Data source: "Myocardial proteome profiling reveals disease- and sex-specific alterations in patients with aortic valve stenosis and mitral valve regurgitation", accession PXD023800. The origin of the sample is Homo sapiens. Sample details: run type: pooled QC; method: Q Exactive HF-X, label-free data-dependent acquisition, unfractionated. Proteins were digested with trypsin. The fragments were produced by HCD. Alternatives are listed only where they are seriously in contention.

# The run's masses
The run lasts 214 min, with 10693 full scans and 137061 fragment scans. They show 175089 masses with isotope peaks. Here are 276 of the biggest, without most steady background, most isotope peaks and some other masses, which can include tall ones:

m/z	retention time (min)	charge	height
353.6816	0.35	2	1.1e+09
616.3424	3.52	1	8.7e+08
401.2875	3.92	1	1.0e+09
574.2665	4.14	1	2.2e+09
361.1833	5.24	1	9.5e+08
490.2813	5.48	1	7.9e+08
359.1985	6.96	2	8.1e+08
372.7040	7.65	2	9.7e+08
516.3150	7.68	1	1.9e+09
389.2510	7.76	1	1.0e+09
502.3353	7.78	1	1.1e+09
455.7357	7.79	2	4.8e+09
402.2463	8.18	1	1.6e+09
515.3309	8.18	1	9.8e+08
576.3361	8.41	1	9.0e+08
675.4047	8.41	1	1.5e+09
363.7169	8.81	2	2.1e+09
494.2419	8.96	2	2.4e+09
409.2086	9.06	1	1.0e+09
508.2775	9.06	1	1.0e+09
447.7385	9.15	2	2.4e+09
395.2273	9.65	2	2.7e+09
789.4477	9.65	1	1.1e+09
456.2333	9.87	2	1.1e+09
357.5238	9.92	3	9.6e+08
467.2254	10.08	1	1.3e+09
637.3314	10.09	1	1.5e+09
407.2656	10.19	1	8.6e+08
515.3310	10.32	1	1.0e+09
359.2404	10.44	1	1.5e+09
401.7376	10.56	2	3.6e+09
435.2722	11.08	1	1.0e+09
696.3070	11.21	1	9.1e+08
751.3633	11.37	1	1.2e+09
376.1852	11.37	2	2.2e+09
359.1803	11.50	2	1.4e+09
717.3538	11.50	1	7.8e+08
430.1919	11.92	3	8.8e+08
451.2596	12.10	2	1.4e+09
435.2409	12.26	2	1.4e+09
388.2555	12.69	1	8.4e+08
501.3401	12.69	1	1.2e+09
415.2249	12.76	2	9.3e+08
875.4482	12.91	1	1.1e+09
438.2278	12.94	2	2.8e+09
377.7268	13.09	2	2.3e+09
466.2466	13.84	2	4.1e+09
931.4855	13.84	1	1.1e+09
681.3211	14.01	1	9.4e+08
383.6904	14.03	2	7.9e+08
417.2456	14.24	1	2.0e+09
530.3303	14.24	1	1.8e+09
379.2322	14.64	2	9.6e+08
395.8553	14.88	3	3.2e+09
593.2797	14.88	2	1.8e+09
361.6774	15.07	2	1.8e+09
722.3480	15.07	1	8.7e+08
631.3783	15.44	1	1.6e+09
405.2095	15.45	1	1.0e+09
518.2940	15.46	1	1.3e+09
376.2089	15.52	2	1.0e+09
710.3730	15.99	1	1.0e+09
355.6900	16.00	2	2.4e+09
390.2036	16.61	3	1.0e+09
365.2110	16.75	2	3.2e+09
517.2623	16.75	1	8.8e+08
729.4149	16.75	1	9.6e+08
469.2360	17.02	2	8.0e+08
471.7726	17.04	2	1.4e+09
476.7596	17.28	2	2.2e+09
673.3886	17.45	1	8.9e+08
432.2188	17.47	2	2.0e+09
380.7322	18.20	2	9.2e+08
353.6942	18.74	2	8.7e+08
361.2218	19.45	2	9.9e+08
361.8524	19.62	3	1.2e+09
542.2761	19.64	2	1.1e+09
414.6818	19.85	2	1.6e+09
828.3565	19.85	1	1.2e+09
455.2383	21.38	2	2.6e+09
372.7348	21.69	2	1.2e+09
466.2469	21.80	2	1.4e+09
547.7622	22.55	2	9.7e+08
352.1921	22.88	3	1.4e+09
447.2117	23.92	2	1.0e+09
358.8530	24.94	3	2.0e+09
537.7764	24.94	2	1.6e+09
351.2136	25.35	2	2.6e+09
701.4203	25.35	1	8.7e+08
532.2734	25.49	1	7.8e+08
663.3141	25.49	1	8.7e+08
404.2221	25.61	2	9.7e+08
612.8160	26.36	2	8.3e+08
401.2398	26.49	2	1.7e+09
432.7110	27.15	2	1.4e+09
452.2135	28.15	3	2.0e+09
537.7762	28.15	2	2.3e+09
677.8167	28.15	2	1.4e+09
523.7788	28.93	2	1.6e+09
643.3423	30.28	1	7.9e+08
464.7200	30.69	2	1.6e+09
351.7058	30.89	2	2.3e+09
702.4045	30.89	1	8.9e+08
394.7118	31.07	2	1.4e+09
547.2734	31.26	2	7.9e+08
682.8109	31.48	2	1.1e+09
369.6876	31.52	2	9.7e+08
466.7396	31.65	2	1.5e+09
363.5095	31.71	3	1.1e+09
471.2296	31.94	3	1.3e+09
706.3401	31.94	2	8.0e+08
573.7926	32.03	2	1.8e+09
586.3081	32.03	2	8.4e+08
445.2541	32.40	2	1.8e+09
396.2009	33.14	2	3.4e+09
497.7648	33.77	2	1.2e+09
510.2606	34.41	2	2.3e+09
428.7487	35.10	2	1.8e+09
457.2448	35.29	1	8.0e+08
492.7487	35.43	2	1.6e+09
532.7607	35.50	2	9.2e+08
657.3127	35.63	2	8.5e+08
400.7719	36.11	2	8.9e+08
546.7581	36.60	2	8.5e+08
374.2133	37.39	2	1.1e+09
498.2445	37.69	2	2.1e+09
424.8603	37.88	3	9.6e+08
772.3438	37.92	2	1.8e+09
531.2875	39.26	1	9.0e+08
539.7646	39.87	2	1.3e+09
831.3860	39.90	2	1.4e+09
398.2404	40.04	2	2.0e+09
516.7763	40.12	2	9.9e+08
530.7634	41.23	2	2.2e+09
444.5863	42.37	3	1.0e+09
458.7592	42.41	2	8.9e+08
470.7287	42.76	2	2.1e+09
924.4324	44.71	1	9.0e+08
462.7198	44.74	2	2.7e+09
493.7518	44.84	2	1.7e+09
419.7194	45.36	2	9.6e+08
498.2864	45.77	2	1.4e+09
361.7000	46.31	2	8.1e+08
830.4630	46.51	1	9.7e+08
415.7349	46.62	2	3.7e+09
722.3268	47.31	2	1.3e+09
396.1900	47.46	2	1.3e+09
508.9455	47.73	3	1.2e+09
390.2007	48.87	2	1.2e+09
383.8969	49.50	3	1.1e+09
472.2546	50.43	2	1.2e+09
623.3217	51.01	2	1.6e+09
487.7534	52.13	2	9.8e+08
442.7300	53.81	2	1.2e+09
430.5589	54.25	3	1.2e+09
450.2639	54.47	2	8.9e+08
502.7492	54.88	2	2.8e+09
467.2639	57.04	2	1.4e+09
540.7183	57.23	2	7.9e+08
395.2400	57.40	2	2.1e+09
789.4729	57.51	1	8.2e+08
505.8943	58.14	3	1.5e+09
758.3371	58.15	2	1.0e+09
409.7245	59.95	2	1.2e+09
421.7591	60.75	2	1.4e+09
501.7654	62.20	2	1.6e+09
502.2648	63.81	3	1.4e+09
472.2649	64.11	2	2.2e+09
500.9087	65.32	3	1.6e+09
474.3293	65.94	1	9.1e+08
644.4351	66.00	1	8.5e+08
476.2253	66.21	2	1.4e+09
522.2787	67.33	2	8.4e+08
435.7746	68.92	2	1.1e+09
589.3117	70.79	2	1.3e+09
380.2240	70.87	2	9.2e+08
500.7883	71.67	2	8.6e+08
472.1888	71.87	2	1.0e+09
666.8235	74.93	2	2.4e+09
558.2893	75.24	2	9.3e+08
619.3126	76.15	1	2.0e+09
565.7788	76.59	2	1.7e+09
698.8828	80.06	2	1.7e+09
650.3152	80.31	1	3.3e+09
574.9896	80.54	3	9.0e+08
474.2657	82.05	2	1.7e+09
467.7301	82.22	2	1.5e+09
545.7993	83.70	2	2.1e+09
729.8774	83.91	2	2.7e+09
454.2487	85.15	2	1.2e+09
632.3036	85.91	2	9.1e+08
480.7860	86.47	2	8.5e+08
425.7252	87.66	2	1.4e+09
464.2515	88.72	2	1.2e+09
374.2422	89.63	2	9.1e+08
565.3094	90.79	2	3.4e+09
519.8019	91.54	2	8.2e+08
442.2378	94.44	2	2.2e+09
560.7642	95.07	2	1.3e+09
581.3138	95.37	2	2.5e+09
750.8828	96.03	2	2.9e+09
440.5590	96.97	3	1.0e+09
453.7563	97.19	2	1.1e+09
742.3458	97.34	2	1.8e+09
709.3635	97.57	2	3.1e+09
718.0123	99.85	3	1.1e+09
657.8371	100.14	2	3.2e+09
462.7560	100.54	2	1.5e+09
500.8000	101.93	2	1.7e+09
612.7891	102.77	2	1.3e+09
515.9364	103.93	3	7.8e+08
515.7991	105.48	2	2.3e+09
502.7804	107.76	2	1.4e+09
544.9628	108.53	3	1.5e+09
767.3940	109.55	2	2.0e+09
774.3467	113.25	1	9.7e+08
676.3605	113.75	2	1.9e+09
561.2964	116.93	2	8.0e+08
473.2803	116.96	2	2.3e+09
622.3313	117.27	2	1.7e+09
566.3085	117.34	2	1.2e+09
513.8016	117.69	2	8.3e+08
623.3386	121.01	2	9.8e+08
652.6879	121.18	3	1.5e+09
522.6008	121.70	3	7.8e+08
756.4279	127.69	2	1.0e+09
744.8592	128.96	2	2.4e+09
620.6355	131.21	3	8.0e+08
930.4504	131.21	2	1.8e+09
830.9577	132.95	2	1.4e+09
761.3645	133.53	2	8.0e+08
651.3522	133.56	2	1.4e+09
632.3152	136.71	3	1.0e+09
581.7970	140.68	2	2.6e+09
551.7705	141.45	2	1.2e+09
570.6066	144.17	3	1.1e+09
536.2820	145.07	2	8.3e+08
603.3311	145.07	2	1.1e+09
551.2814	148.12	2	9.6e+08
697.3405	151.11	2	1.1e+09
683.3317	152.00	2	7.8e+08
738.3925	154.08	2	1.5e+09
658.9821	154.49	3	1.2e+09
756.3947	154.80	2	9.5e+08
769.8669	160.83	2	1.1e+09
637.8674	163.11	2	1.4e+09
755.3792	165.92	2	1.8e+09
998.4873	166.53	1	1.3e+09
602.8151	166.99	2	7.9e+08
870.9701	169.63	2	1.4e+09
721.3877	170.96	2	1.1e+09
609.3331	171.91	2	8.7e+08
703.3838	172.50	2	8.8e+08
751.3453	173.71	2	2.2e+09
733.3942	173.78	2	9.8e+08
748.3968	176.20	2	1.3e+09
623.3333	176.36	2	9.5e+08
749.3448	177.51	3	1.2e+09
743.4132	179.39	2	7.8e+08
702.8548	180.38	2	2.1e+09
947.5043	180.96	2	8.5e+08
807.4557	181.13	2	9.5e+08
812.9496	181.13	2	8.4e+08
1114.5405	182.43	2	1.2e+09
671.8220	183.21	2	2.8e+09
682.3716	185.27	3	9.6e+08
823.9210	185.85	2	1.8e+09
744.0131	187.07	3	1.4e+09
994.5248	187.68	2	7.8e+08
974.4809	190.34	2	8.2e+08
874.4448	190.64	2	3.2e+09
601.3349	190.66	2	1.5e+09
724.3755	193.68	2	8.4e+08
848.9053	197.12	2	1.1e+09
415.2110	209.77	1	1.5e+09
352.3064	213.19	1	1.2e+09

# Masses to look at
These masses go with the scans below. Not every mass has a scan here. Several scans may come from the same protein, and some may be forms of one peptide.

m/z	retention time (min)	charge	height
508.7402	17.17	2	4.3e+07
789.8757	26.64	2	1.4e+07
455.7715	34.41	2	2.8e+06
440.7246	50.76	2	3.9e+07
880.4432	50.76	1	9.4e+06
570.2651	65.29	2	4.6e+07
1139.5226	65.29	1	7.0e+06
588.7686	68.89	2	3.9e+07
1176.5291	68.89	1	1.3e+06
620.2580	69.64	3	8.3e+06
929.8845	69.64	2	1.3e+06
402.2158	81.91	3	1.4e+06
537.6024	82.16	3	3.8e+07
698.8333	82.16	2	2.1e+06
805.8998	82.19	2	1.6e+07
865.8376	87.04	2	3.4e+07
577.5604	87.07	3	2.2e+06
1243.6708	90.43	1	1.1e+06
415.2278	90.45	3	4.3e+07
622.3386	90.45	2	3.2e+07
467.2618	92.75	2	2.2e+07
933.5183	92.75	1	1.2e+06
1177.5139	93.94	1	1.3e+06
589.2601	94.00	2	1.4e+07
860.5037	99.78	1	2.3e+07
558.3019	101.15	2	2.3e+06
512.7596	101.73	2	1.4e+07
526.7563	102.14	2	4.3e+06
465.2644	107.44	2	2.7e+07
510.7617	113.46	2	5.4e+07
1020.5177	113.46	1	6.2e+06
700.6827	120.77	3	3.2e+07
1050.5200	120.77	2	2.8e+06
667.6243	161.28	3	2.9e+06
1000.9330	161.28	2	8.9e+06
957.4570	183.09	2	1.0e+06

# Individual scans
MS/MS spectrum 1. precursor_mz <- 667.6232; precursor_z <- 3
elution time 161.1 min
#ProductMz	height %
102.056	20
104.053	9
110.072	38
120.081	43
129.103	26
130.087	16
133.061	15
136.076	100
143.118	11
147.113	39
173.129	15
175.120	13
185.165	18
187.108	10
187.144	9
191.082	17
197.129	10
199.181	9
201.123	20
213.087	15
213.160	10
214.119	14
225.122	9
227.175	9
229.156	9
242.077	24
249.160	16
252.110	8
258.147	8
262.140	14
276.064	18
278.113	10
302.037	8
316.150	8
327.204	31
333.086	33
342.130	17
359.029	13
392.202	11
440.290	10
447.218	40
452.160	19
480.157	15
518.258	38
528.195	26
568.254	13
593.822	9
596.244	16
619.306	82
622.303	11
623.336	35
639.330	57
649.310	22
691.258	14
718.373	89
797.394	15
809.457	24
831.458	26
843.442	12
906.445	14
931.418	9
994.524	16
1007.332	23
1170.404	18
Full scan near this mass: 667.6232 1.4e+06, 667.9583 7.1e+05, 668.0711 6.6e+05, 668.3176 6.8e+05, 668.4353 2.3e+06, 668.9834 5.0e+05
Rank 1: DC[Carbamidomethyl]GFPDEGEYIVTAGQDK, probability 0.99
Source protein: Titin (TTN, Q8WZ42)
Annotation:
102.06 Imm-E
120.08 Imm-F
129.10 y1-H2O
130.09 y1-NH3
136.08 Imm-Y
147.11 y1
173.13 int. VT-CO
185.17 int. IV-CO
201.12 int. VT
213.09 int. PD
213.16 int. IV
262.14 y2
276.06 b2
333.09 b3
342.13 int. PDE
447.22 y4
452.16 a4
480.16 b4
518.26 y5
528.20 int. PDEGE
619.31 y6
691.26 int. PDEGEY
718.37 y7
831.46 y8
994.52 y9
1007.33 b9
1170.40 b10

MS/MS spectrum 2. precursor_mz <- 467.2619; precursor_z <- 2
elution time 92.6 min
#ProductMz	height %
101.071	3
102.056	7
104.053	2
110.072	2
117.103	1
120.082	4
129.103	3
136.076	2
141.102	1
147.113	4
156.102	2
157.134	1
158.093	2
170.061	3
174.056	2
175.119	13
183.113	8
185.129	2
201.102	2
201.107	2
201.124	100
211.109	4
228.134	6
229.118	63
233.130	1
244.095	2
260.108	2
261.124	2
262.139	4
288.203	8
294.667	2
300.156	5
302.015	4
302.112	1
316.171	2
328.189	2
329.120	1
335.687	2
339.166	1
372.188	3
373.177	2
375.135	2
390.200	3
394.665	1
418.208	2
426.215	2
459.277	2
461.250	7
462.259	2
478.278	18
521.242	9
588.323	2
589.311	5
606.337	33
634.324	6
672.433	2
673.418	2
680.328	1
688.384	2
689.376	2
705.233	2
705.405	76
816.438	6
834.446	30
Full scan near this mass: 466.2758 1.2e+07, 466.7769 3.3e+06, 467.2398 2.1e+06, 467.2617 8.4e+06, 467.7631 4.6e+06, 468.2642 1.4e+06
Rank 1: VEVQW[Trp->Kynurenin]LR, probability 0.90
Source protein: Titin (TTN, Q8WZ42)
Annotation:
101.07 Imm-Q
102.06 Imm-E
158.09 y1-NH3
175.12 y1
201.12 a2
211.11 b2-H2O
228.13 int. VQ
229.12 b2
288.20 y2
328.19 b3
418.21 int. VQW[Trp->Kynurenin]
461.25 y3-NH3
478.28 y3
588.32 y4-H2O
589.31 y4-NH3
606.34 y4
688.38 y5-NH3
705.41 y5
816.44 y6-H2O
834.45 y6

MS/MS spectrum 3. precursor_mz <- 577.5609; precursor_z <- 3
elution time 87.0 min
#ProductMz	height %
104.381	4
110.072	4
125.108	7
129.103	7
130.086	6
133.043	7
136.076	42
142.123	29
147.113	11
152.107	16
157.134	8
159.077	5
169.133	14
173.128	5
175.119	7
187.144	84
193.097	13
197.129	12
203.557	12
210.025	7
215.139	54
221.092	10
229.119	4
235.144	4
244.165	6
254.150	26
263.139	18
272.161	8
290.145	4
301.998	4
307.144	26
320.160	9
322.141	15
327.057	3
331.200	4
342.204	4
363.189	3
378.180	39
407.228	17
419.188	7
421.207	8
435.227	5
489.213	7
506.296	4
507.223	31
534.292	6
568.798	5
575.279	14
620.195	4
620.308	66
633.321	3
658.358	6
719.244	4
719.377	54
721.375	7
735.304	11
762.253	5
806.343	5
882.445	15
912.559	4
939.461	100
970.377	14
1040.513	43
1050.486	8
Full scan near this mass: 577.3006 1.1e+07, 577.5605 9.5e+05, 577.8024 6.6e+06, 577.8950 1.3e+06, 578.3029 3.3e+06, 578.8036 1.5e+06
Rank 1: LDDEC[Carbamidomethyl]EYAC[Carbamidomethyl]GVEDR, probability 0.90
Source protein: Titin (TTN, Q8WZ42)
Annotation:
133.04 Imm-C(cam)
136.08 Imm-Y
175.12 y1
229.12 b2
290.15 y2
419.19 y3
575.28 y5
735.30 y6
762.25 b6
806.34 y7
Looks chimeric with: LTGYVLEAC[Carbamidomethyl]K/2 at m/z 577.30, with y1 147.11, b2 215.14, b3 272.16, y2 307.14, y3 378.18, y4 507.22, b5 534.29, y5 620.31, y6 719.38, y8 939.46

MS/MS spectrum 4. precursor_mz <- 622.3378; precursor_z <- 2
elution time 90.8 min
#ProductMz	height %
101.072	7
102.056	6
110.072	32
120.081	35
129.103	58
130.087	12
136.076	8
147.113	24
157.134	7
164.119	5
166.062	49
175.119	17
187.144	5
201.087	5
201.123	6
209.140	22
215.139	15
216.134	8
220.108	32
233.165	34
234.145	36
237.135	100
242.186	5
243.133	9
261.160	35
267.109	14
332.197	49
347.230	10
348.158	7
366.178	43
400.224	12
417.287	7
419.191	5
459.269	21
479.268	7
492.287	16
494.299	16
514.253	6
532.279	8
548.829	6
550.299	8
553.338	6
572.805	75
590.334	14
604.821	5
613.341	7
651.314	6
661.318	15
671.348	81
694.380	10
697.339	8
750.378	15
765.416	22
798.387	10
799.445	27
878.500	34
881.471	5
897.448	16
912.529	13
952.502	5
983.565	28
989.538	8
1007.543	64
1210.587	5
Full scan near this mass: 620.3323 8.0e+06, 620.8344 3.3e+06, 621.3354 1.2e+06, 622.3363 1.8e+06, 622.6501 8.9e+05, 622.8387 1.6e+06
Rank 1: VHELAAEFISK, probability 0.99
Source protein: Titin (TTN, Q8WZ42)
Annotation:
102.06 Imm-E
110.07 Imm-H
120.08 Imm-F
129.10 y1-H2O
130.09 y1-NH3
147.11 y1
201.09 int. AE
201.12 int. IS
209.14 a2
215.14 int. EL-CO
216.13 y2-H2O
233.17 int. FI-CO
234.15 y2
237.14 b2
243.13 int. EL
261.16 int. FI
267.11 int. HE
347.23 y3
348.16 int. AEF
366.18 b3
419.19 int. AAEF
494.30 y4
550.30 b5
572.81 y10++
694.38 y6
750.38 b7
765.42 y7
878.50 y8
897.45 b8
989.54 y9-H2O
1007.54 y9

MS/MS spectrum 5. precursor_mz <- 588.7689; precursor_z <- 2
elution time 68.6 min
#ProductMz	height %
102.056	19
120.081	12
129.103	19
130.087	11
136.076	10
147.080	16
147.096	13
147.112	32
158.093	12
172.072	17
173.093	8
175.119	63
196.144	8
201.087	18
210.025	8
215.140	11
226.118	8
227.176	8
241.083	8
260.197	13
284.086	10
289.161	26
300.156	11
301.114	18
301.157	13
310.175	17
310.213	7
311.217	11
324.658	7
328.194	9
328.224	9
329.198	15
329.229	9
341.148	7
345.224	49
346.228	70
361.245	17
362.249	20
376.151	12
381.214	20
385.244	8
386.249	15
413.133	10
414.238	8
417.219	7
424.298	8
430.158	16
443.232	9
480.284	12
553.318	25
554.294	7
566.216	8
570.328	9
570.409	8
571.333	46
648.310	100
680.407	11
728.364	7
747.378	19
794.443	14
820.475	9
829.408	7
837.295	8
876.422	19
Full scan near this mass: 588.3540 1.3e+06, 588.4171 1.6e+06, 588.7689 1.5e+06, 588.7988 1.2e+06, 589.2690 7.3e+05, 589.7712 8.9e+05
Rank 1: NGEEVPFDNR, probability 0.99
Source protein: Titin (TTN, Q8WZ42)
Annotation:
102.06 Imm-E
120.08 Imm-F
158.09 y1-NH3
172.07 b2
175.12 y1
284.09 b3-NH3
289.16 y2
301.11 b3
324.66 y5++
413.13 b4-NH3
430.16 b4
648.31 y5
747.38 y6
876.42 y7

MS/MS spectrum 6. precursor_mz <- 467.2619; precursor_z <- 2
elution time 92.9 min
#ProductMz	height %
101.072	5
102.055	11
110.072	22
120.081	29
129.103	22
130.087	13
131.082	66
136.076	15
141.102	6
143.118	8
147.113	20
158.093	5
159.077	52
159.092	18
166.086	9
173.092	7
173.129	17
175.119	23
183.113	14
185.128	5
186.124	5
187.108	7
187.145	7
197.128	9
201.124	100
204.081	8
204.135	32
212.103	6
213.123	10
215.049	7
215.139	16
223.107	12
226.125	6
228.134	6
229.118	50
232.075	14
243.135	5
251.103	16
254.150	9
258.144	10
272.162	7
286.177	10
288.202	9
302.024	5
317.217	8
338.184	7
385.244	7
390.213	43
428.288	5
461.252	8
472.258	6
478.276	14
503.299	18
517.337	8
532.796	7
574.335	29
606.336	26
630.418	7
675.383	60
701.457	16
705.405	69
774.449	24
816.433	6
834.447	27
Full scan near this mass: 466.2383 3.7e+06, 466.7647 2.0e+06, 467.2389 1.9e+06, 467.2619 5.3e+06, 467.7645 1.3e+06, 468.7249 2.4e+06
The same precursor as scan 2 and at about the same time. Recurring here: scan 2's b2, y1, y2, y3, y4, y5 and y6.
Rank 1: VEVQW[Trp->Kynurenin]LR, probability 0.90
Source protein: Titin (TTN, Q8WZ42)
Annotation:
101.07 Imm-Q
102.06 Imm-E
158.09 y1-NH3
159.09 Imm-W
175.12 y1
201.12 a2
229.12 b2
288.20 y2
461.25 y3-NH3
478.28 y3
606.34 y4
705.41 y5
816.43 y6-H2O
834.45 y6

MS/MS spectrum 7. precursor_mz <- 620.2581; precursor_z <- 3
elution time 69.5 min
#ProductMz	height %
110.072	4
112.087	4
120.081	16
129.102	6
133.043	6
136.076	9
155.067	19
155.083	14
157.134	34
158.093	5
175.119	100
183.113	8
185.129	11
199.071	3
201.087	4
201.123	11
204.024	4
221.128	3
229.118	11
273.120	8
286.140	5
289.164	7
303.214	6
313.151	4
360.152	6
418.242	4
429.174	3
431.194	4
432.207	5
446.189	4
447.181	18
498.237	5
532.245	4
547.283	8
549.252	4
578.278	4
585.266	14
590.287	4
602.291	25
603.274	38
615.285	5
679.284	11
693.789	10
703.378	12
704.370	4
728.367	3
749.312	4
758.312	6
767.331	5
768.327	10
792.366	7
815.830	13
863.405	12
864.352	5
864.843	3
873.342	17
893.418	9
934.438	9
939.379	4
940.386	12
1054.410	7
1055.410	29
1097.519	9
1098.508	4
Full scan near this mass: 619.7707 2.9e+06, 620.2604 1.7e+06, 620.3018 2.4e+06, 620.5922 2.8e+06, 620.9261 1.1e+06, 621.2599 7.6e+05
Relative to scan 3, this peptide measures about 128.09 Da heavier. The peaks in common include that scan's b2. Shifted by that mass: that scan's y1 to 303.21 (y2 here), y2 to 418.24 (y3 here), y3 to 547.28 (y4 here), y5 to 703.38 (y6 here), y6 to 863.41 (y7 here).
Rank 1: LDDEC[Carbamidomethyl]EYAC[Carbamidomethyl]GVEDRK, probability 0.99
Source protein: Titin (TTN, Q8WZ42)
Annotation:
112.09 Imm-R-NH3
129.10 y1-H2O
133.04 Imm-C(cam)
136.08 Imm-Y
201.12 a2
229.12 b2
286.14 int. GVE
303.21 y2
418.24 y3
432.21 y7++
547.28 y4
549.25 y9++
693.79 y11++
703.38 y6
749.31 y12-H2O++
758.31 y12++
815.83 y13++
863.41 y7
873.34 y14++
934.44 y8
1097.52 y9

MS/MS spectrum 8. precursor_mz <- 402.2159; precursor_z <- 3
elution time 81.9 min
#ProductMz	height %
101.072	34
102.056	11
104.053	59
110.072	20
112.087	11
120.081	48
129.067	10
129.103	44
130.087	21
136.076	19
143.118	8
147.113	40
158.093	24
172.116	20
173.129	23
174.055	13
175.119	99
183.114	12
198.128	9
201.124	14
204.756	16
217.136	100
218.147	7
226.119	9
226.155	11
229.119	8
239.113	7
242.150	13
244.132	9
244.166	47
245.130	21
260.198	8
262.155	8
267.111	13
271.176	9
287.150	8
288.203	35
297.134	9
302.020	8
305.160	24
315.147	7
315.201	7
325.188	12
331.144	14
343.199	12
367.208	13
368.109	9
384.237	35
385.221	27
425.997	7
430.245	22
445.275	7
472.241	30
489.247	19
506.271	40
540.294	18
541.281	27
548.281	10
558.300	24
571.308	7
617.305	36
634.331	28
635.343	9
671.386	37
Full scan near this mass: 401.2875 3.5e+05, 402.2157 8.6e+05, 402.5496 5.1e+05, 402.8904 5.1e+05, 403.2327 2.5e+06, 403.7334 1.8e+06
Rank 1: DKVEVQW[Dioxidation]LR, probability 0.90
Source protein: Titin (TTN, Q8WZ42)
Annotation:
101.07 Imm-Q
102.06 Imm-E
112.09 Imm-R-NH3
158.09 y1-NH3
175.12 y1
226.12 b2-H2O
244.13 b2
245.13 y3-NH3++
271.18 y2-NH3
288.20 y2
315.20 a3
325.19 b3-H2O
343.20 b3
367.21 y5++
472.24 b4
489.25 y3-NH3
506.27 y3
571.31 b5
617.31 y4-NH3
634.33 y4

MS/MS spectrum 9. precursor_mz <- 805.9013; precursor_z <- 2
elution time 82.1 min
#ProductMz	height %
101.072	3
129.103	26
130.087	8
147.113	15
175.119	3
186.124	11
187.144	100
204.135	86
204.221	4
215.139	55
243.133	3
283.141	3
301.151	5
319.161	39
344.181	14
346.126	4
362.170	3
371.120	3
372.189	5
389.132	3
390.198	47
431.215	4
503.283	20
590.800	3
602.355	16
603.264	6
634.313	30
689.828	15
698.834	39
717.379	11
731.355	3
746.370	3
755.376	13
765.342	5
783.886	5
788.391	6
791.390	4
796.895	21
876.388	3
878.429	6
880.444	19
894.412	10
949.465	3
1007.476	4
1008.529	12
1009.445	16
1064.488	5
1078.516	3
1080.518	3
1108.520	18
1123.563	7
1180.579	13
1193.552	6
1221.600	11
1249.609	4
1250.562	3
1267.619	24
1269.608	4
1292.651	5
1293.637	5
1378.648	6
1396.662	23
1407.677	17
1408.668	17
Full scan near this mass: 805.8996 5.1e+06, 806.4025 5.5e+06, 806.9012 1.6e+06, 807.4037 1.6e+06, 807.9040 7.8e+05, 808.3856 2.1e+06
Rank 1: TLESGDKYDVIADGK, probability 0.99
Source protein: Titin (TTN, Q8WZ42)
Annotation:
129.10 y1-H2O
130.09 y1-NH3
147.11 y1
186.12 y2-H2O
187.14 a2
204.14 y2
215.14 b2
243.13 int. LE
301.15 y3-H2O
319.16 y3
344.18 b3
372.19 y4-H2O
389.13 int. ESGD
390.20 y4
431.22 b4
503.28 y5
590.80 y11++
602.36 y6
603.26 b6
634.31 y12++
689.83 y13-H2O++
698.83 y13++
717.38 y7
731.36 b7
746.37 y14-H2O++
755.38 y14++
796.90 parent-H2O++
880.44 y8
1008.53 y9
1009.45 b9
1080.52 a10
1108.52 b10
1123.56 y10
1180.58 y11
1221.60 b11
1249.61 y12-H2O
1267.62 y12
1292.65 b12
1378.65 y13-H2O
1396.66 y13
1407.68 b13

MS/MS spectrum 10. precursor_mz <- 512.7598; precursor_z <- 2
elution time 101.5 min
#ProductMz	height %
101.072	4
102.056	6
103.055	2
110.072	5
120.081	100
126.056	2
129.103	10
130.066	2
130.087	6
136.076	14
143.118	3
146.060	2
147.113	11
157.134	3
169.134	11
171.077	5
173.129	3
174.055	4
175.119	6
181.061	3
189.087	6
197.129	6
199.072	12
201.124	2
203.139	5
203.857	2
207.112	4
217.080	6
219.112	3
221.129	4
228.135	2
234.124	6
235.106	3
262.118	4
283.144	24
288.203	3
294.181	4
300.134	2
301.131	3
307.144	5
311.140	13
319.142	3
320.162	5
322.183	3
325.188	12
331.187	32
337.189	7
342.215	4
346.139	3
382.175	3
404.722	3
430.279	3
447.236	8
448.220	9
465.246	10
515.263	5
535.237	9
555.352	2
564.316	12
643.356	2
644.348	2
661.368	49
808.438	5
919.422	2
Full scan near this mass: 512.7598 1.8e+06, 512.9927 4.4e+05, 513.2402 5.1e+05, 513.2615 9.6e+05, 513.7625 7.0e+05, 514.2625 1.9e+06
Rank 1: ESFPVQW[Trp->Kynurenin]K, probability 0.90
Source protein: Titin (TTN, Q8WZ42)
Annotation:
101.07 Imm-Q
102.06 a1
120.08 Imm-F
129.10 y1-H2O
130.09 y1-NH3
147.11 y1
169.13 int. PV-CO
189.09 a2
197.13 int. PV
199.07 b2-H2O
207.11 int. SF-CO
217.08 b2
228.14 int. VQ
235.11 int. SF
319.14 int. QW[Trp->Kynurenin]
320.16 y2-NH3
325.19 int. PVQ
331.19 y5++
337.19 y2
346.14 b3-H2O
404.72 y6++
447.24 y3-H2O
448.22 y3-NH3
465.25 y3
515.26 int. PVQW[Trp->Kynurenin]
564.32 y4
644.35 y5-NH3
661.37 y5
808.44 y6

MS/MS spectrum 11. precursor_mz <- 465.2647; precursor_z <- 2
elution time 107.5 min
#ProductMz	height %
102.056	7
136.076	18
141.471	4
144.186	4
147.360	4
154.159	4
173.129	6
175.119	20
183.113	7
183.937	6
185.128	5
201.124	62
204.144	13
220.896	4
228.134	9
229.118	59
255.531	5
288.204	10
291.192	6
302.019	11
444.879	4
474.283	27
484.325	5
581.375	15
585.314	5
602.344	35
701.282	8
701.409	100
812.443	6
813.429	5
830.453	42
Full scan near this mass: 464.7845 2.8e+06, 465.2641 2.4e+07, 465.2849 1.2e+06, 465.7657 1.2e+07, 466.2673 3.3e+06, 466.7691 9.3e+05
Relative to scan 2, the neutral mass is about 3.99 Da lighter. Shared peaks include scan 2's b2, y1 and y2. Shifted by that mass: that scan's y3 to 474.28, y4 to 602.34, y5 to 701.41, y6 to 830.45.
Rank 1: VEVQWLR, probability 0.99
Source protein: Titin (TTN, Q8WZ42)
Annotation:
102.06 Imm-E
175.12 y1
201.12 a2
228.13 int. VQ
229.12 b2
288.20 y2
474.28 y3
585.31 y4-NH3
602.34 y4
701.41 y5
812.44 y6-H2O
813.43 y6-NH3
830.45 y6

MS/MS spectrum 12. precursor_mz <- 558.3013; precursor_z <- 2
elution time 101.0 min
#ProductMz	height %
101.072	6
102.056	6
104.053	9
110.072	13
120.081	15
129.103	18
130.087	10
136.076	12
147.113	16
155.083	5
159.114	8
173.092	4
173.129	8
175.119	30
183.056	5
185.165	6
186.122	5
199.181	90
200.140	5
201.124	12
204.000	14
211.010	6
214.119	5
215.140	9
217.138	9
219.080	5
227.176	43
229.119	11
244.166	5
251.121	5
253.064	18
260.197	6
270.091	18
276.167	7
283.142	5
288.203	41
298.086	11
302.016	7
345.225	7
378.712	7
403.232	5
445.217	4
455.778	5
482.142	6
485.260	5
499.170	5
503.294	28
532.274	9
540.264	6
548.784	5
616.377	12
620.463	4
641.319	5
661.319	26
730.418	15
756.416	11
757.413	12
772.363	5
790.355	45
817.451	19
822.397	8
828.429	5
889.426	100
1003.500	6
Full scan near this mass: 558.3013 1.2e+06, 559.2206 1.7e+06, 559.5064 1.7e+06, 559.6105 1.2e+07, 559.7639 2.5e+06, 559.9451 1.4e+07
Rank 1: LIVEEEDLR, probability 0.99
Source protein: Titin (TTN, Q8WZ42)
Annotation:
102.06 Imm-E
175.12 y1
199.18 a2
201.12 int. VE-CO
227.18 b2
229.12 int. VE
288.20 y2
403.23 y3
445.22 y7++
532.27 y4
661.32 y5
790.36 y6
889.43 y7

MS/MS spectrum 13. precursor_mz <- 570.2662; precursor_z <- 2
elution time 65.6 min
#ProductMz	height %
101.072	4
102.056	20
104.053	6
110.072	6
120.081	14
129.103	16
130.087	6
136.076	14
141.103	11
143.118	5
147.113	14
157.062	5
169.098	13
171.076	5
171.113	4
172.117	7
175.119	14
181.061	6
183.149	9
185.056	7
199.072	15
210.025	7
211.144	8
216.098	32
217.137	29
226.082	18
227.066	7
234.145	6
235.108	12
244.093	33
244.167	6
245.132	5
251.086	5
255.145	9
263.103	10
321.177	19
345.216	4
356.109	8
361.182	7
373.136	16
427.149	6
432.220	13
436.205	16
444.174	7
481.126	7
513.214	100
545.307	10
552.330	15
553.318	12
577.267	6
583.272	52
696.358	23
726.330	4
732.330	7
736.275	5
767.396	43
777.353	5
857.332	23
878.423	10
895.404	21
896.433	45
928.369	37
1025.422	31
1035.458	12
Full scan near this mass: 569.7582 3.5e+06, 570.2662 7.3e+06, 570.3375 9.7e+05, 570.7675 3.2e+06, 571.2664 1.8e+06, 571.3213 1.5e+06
Rank 1: NEEAIFDSSK, probability 0.99
Source protein: Titin (TTN, Q8WZ42)
Annotation:
102.06 Imm-E
120.08 Imm-F
129.10 y1-H2O
130.09 y1-NH3
147.11 y1
216.10 a2
226.08 b2-H2O
227.07 b2-NH3
234.15 y2
244.09 b2
321.18 y3
356.11 b3-NH3
373.14 b3
427.15 b4-NH3
436.21 y4
444.17 b4
583.27 y5
696.36 y6
767.40 y7
878.42 y8-H2O
896.43 y8

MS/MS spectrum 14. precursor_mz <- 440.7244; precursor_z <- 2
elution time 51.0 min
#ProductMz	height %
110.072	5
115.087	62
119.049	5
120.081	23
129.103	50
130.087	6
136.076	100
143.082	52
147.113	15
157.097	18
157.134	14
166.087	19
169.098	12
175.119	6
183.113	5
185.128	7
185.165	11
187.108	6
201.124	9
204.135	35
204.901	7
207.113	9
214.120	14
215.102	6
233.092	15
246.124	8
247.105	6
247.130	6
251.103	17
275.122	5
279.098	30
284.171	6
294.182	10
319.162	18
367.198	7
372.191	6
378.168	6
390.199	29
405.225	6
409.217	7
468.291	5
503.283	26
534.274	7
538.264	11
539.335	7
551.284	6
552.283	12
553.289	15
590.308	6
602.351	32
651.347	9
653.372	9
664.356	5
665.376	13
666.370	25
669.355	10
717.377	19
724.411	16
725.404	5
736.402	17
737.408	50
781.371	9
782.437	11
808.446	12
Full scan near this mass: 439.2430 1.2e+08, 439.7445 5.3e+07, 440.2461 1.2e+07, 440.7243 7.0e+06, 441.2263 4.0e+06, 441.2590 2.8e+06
Relative to scan 9, this peptide measures about 730.35 Da lighter. Recurring here: scan 9's y1, y2, y3, y4, y5, y6 and y7. Shifted by that mass: scan 9's b9 to 279.10 (b2 here), b10 to 378.17 (b3 here).
Rank 1: YDVIADGK, probability 0.99
Source protein: Titin (TTN, Q8WZ42)
Annotation:
129.10 y1-H2O
130.09 y1-NH3
136.08 Imm-Y
147.11 y1
187.11 y2-NH3
204.14 y2
251.10 a2
279.10 b2
319.16 y3
372.19 y4-H2O
378.17 b3
390.20 y4
503.28 y5
602.35 y6
717.38 y7

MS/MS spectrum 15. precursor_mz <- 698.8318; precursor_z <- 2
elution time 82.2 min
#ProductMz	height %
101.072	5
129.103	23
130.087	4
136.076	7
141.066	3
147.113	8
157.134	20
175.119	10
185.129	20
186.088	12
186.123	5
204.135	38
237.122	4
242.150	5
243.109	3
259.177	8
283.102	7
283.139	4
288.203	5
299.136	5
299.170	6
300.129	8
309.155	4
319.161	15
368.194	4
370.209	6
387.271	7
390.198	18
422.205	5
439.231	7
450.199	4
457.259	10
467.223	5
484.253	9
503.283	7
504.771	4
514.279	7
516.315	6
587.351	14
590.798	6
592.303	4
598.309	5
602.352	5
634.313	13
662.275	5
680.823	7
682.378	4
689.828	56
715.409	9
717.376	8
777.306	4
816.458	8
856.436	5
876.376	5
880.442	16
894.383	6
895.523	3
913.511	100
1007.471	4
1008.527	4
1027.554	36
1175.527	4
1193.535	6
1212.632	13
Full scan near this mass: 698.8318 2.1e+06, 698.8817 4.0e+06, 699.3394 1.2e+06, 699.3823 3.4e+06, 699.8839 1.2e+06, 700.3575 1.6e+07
Against scan 9, this peptide measures about 214.14 Da lighter. The two peak together, so the shorter may have broken off the longer in the ion source. Shared peaks include that scan's y3, y4, y5, y6, y7, y8, y11++ and y12++. Shifted by that mass: that scan's b10 to 894.38 (b8 here), b11 to 1007.47 (b9 here), b13 to 1193.54 (b11 here).
Rank 1: ESGDKYDVIADGK, probability 0.99
Source protein: Titin (TTN, Q8WZ42)
Annotation:
129.10 y1-H2O
130.09 y1-NH3
136.08 Imm-Y
147.11 y1
186.12 y2-H2O
204.14 y2
319.16 y3
390.20 y4
503.28 y5
504.77 y9++
590.80 y11++
602.35 y6
634.31 y12++
662.28 b6-H2O
689.83 parent-H2O++
717.38 y7
777.31 b7-H2O
876.38 b8-H2O
880.44 y8
894.38 b8
1007.47 b9
1175.53 b11-H2O
1193.54 b11

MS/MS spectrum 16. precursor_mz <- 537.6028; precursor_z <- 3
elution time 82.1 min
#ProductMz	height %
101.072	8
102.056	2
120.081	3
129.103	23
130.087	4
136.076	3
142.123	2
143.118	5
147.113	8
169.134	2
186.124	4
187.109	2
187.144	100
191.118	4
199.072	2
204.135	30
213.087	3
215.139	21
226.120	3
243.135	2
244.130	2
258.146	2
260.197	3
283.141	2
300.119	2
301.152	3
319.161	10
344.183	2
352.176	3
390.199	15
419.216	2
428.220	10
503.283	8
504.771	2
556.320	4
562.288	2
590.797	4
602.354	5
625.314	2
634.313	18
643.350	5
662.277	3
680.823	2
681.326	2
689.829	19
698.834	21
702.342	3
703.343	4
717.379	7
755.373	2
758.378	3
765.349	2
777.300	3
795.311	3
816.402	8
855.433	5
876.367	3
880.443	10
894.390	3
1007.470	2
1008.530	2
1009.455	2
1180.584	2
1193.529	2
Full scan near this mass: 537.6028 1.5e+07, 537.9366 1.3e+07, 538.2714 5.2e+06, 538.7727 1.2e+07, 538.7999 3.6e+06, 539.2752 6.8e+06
The same neutral mass as scan 9, at another charge and at about the same time. Shared peaks include scan 9's y7, y8, y9, y11, y11++, y12++, y13++ and y14++.
Rank 1: TLESGDKYDVIADGK, probability 0.99
Source protein: Titin (TTN, Q8WZ42)
Annotation:
102.06 Imm-E
129.10 y1-H2O
130.09 y1-NH3
136.08 Imm-Y
147.11 y1
186.12 y2-H2O
187.11 y2-NH3
187.14 a2
204.14 y2
215.14 b2
243.14 int. LE
244.13 int. DK
301.15 y3-H2O
319.16 y3
344.18 b3
390.20 y4
503.28 y5
504.77 y9++
562.29 y10++
590.80 y11++
602.35 y6
625.31 y12-H2O++
634.31 y12++
689.83 y13-H2O++
698.83 y13++
717.38 y7
755.37 y14++
880.44 y8
1008.53 y9
1009.46 b9
1180.58 y11

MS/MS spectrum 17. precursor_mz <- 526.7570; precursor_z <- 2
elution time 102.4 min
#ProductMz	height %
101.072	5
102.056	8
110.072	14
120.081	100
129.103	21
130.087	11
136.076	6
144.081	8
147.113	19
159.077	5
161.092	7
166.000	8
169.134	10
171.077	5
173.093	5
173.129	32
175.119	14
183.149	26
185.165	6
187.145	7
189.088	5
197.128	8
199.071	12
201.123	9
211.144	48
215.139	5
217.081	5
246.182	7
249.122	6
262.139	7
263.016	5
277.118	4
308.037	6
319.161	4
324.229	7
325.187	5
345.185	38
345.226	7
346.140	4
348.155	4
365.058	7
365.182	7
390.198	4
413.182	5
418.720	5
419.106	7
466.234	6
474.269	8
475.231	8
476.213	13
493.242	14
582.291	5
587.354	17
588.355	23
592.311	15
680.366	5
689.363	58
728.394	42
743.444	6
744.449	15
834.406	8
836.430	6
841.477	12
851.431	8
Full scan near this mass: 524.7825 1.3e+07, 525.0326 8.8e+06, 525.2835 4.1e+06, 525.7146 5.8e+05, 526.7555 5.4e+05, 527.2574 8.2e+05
Compared with scan 10, the neutral mass is about 27.99 Da heavier. Shared peaks include scan 10's b2 and y1. Moved by the same mass, divided by the ion's charge: that scan's y2 to 365.18, y3 to 493.24, y4 to 592.31, y5 to 689.36, y5++ to 345.19.
Rank 1: ESFPVQW[Dioxidation]K, probability 0.90
Source protein: Titin (TTN, Q8WZ42)
Annotation:
101.07 Imm-Q
102.06 a1
120.08 Imm-F
129.10 y1-H2O
130.09 y1-NH3
147.11 y1
189.09 a2
199.07 b2-H2O
217.08 b2
325.19 int. PVQ
345.19 y5++
346.14 b3-H2O
348.16 y2-NH3
365.18 y2
418.72 y6++
475.23 y3-H2O
476.21 y3-NH3
493.24 y3
592.31 y4
689.36 y5
836.43 y6

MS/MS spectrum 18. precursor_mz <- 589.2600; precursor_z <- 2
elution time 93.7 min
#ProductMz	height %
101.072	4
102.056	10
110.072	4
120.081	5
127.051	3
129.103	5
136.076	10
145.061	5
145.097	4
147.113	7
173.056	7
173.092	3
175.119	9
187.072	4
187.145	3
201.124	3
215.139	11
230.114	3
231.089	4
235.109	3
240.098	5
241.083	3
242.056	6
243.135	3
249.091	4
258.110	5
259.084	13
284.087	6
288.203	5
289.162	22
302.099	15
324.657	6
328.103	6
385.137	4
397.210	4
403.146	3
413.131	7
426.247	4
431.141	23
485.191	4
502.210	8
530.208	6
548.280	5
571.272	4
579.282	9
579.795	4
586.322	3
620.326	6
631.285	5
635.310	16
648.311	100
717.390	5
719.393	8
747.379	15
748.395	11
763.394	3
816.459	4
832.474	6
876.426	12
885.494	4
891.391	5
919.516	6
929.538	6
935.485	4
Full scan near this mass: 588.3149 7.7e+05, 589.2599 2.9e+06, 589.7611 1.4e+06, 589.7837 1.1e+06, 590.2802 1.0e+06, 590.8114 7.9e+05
Relative to scan 5, the neutral mass is about 0.98 Da heavier. The peaks in common include scan 5's y1, y2, y5, y5++, y6 and y7. Shifted by that mass: that scan's b2 to 173.06, b3 to 302.10, b4 to 431.14.
Rank 1: N[Deamidated]GEEVPFDNR, probability 0.99
Source protein: Titin (TTN, Q8WZ42)
Annotation:
102.06 Imm-E
120.08 Imm-F
145.06 a2
173.06 b2
175.12 y1
187.07 int. GE
284.09 b3-H2O
289.16 y2
302.10 b3
324.66 y5++
403.15 a4
413.13 b4-H2O
431.14 b4
530.21 b5
631.29 y5-NH3
648.31 y5
747.38 y6
876.43 y7

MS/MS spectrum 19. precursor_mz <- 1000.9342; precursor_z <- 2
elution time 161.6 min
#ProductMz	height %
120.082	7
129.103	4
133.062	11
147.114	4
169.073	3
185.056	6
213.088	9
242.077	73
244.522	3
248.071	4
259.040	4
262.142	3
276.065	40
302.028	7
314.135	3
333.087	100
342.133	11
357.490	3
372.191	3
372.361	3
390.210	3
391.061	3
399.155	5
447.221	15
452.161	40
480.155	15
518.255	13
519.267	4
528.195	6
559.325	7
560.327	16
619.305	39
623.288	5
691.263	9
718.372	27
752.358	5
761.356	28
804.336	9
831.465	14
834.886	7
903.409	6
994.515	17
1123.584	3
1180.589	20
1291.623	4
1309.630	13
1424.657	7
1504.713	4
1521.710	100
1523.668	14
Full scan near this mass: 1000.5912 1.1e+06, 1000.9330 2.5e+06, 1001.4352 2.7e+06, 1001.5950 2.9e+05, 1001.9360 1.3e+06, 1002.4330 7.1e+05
The same neutral mass as scan 1, in a different charge state and at about the same time. The peaks in common include that scan's y1, y2, y4, y5, y6, y7, y8 and y9.
Rank 1: DC[Carbamidomethyl]GFPDEGEYIVTAGQDK, probability 0.99
Source protein: Titin (TTN, Q8WZ42)
Annotation:
120.08 Imm-F
129.10 y1-H2O
147.11 y1
213.09 int. PD
248.07 a2
262.14 y2
276.07 b2
333.09 b3
342.13 int. PDE
372.19 y3-H2O
447.22 y4
452.16 a4
480.16 b4
518.26 y5
528.20 int. PDEGE
619.31 y6
691.26 int. PDEGEY
718.37 y7
752.36 y14-H2O++
761.36 y14++
831.47 y8
834.89 y15++
994.52 y9
1180.59 y11
1291.62 y12-H2O
1309.63 y12
1424.66 y13
1521.71 y14

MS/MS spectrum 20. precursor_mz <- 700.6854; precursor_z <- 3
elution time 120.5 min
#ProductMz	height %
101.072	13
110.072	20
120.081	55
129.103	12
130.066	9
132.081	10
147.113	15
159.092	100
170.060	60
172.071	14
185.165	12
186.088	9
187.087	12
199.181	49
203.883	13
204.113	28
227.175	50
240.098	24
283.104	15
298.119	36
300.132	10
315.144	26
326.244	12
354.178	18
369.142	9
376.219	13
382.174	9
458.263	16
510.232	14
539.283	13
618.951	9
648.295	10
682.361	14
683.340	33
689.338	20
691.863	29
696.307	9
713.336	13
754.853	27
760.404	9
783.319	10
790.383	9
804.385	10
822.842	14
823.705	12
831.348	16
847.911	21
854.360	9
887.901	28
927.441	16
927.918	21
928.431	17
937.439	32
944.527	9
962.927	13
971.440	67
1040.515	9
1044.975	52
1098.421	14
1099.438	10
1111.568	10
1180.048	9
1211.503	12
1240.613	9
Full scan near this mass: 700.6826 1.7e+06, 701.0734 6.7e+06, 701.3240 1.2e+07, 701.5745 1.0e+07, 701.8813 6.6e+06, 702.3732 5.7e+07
Rank 1: ILVIQNAHLEDAGNYNC[Carbamidomethyl]R, probability 0.90
Source protein: Titin (TTN, Q8WZ42)
Annotation:
101.07 Imm-Q
110.07 Imm-H
199.18 a2
227.18 b2
298.12 y4-NH3++
326.24 b3
783.32 y6
822.84 y14-NH3++
831.35 y14++
854.36 y7
887.90 y15++
928.43 y16-H2O++
937.44 y16++
1098.42 y9
1211.50 y10
Looks chimeric with: WQQGNVFSC[Carbamidomethyl]SVMHEALHNHYTQK/4 at m/z 701.07, with y1 147.11, b2 315.14, y3 376.22, y4 539.28, b6 713.34, y6 790.38, y7 927.44, y9 1111.57, y10 1240.61

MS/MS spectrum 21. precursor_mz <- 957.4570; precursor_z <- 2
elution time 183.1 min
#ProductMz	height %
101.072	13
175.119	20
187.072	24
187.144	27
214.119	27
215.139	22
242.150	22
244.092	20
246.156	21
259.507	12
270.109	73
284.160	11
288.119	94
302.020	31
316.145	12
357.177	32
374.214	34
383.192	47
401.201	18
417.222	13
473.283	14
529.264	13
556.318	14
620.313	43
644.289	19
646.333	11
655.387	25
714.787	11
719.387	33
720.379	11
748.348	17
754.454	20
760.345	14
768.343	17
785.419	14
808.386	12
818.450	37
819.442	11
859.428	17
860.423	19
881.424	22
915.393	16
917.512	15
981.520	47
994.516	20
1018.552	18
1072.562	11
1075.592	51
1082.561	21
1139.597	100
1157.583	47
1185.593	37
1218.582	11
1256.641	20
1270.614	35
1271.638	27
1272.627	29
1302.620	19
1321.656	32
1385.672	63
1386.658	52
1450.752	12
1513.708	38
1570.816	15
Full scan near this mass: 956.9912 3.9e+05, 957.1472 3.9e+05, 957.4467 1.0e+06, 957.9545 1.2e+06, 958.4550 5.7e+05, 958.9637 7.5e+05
Rank 1: DATLQDMGTYVVM[Oxidation]VGAAR, probability 0.99
Source protein: Titin (TTN, Q8WZ42)
Annotation:
101.07 Imm-Q
175.12 y1
187.07 b2
187.14 int. TL-CO
215.14 int. TL
242.15 int. LQ
244.09 int. QD
246.16 y2
270.11 b3-H2O
288.12 b3
357.18 int. LQD
374.21 y4
383.19 b4-H2O
401.20 b4
473.28 y5
529.26 b5
556.32 y6-CH4SO
620.31 y6
644.29 b6
655.39 y7-CH4SO
719.39 y7
748.35 y14-H2O++
754.45 y8-CH4SO
818.45 y8
915.39 b9-H2O
981.52 y9
1075.59 y11-CH4SO
1082.56 y10
1139.60 y11
1270.61 y12
1321.66 y13-CH4SO
1385.67 y13
1513.71 y14

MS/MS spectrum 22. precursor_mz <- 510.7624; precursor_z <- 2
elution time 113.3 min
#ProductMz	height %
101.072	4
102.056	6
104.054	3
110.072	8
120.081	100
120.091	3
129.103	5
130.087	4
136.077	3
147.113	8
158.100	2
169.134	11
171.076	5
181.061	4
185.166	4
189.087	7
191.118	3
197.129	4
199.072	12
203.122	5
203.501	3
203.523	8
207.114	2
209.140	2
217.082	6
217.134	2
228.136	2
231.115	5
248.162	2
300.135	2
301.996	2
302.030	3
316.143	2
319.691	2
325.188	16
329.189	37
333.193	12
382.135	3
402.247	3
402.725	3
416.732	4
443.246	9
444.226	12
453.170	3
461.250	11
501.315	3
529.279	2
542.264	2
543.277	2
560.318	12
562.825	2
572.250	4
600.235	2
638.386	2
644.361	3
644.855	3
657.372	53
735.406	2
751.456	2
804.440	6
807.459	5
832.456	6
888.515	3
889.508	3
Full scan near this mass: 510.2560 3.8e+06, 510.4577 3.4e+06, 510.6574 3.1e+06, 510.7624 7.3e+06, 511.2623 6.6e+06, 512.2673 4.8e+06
Compared with scan 10, this peptide measures about 3.99 Da lighter. Recurring here: that scan's b2 and y1. Shifted by that mass, divided by the ion's charge: that scan's y2 to 333.19, y3 to 461.25, y4 to 560.32, y5 to 657.37, y5++ to 329.19.
Rank 1: ESFPVQWK, probability 0.99
Source protein: Titin (TTN, Q8WZ42)
Annotation:
101.07 Imm-Q
102.06 a1
120.08 Imm-F
129.10 y1-H2O
130.09 y1-NH3
147.11 y1
169.13 int. PV-CO
189.09 a2
197.13 int. PV
199.07 b2-H2O
217.08 b2
228.14 int. VQ
325.19 int. PVQ
329.19 y5++
333.19 y2
402.73 y6++
444.23 y3-NH3
461.25 y3
542.26 b5-H2O
560.32 y4
657.37 y5
804.44 y6

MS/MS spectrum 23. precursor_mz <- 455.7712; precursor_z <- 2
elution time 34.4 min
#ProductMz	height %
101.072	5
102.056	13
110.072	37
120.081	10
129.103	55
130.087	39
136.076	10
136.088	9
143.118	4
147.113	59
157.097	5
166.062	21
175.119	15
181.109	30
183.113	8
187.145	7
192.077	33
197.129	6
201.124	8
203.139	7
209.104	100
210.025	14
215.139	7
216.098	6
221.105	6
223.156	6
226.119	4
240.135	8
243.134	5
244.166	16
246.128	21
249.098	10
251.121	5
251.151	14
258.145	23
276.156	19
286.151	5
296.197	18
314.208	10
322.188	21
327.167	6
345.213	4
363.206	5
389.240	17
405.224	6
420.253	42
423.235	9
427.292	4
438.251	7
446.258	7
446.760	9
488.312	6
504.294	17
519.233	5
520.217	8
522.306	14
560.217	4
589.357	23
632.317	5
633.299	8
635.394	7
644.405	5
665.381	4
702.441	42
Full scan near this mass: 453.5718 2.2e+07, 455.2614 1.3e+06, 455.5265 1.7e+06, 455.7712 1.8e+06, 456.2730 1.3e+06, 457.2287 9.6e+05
Rank 1: AHLTVIEK, probability 0.99
Source protein: Titin (TTN, Q8WZ42)
Annotation:
102.06 Imm-E
110.07 Imm-H
129.10 y1-H2O
130.09 y1-NH3
147.11 y1
181.11 a2
183.11 int. TV-H2O
187.15 int. LT-CO
197.13 int. LT-H2O
201.12 int. TV
209.10 b2
215.14 int. LT
223.16 int. HL-CO
243.13 int. IE
251.15 int. HL
258.15 y2-H2O
276.16 y2
296.20 int. LTV-H2O
314.21 int. LTV
322.19 b3
389.24 y3
405.22 b4-H2O
420.25 y7++
423.24 b4
427.29 int. LTVI
488.31 y4
504.29 b5-H2O
522.31 b5
589.36 y5
635.39 b6
702.44 y6

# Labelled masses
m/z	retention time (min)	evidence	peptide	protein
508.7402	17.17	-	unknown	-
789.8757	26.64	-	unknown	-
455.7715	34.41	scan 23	AHLTVIEK	TTN
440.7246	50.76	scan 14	YDVIADGK	TTN
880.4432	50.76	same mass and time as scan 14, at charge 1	YDVIADGK	TTN
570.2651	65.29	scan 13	NEEAIFDSSK	TTN
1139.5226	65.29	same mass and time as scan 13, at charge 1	NEEAIFDSSK	TTN
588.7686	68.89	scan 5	NGEEVPFDNR	TTN
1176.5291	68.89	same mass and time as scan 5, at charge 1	NGEEVPFDNR	TTN
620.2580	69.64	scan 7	LDDEC[Carbamidomethyl]EYAC[Carbamidomethyl]GVEDRK	TTN
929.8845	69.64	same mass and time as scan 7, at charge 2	LDDEC[Carbamidomethyl]EYAC[Carbamidomethyl]GVEDRK	TTN
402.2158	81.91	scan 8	DKVEVQW[Dioxidation]LR	TTN
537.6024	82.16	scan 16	TLESGDKYDVIADGK	TTN
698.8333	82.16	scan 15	ESGDKYDVIADGK	TTN
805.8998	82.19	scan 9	TLESGDKYDVIADGK	TTN
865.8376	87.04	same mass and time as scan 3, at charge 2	LDDEC[Carbamidomethyl]EYAC[Carbamidomethyl]GVEDR	TTN
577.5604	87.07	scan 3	LDDEC[Carbamidomethyl]EYAC[Carbamidomethyl]GVEDR	TTN
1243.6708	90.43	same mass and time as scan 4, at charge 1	VHELAAEFISK	TTN
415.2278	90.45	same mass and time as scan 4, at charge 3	VHELAAEFISK	TTN
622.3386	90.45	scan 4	VHELAAEFISK	TTN
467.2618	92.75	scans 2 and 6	VEVQW[Trp->Kynurenin]LR	TTN
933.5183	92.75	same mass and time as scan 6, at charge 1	VEVQW[Trp->Kynurenin]LR	TTN
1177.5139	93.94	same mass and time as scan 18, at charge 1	N[Deamidated]GEEVPFDNR	TTN
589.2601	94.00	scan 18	N[Deamidated]GEEVPFDNR	TTN
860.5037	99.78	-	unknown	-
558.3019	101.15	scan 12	LIVEEEDLR	TTN
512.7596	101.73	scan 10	ESFPVQW[Trp->Kynurenin]K	TTN
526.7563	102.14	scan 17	ESFPVQW[Dioxidation]K	TTN
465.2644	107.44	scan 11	VEVQWLR	TTN
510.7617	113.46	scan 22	ESFPVQWK	TTN
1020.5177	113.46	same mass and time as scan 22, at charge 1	ESFPVQWK	TTN
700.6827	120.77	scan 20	ILVIQNAHLEDAGNYNC[Carbamidomethyl]R	TTN
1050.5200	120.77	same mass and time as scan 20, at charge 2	ILVIQNAHLEDAGNYNC[Carbamidomethyl]R	TTN
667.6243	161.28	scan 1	DC[Carbamidomethyl]GFPDEGEYIVTAGQDK	TTN
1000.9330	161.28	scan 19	DC[Carbamidomethyl]GFPDEGEYIVTAGQDK	TTN
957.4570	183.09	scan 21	DATLQDMGTYVVM[Oxidation]VGAAR	TTN

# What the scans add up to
- Scans 1, 2, 3, 4, 5, 6, 7, 8, 9, 10, 11, 12, 13, 14, 15, 16, 17, 18, 19, 20, 21, 22 and 23: 16 peptides of Titin (TTN, Q8WZ42). These scans cover residues 13445-13462, 13474-13484, 13505-13512, 13517-13531, 13539-13556, 13559-13566, 13602-13611, 13654-13662, 13696-13705, 13721-13738, 13813-13827 and 13865-13873 of its 34350 residues.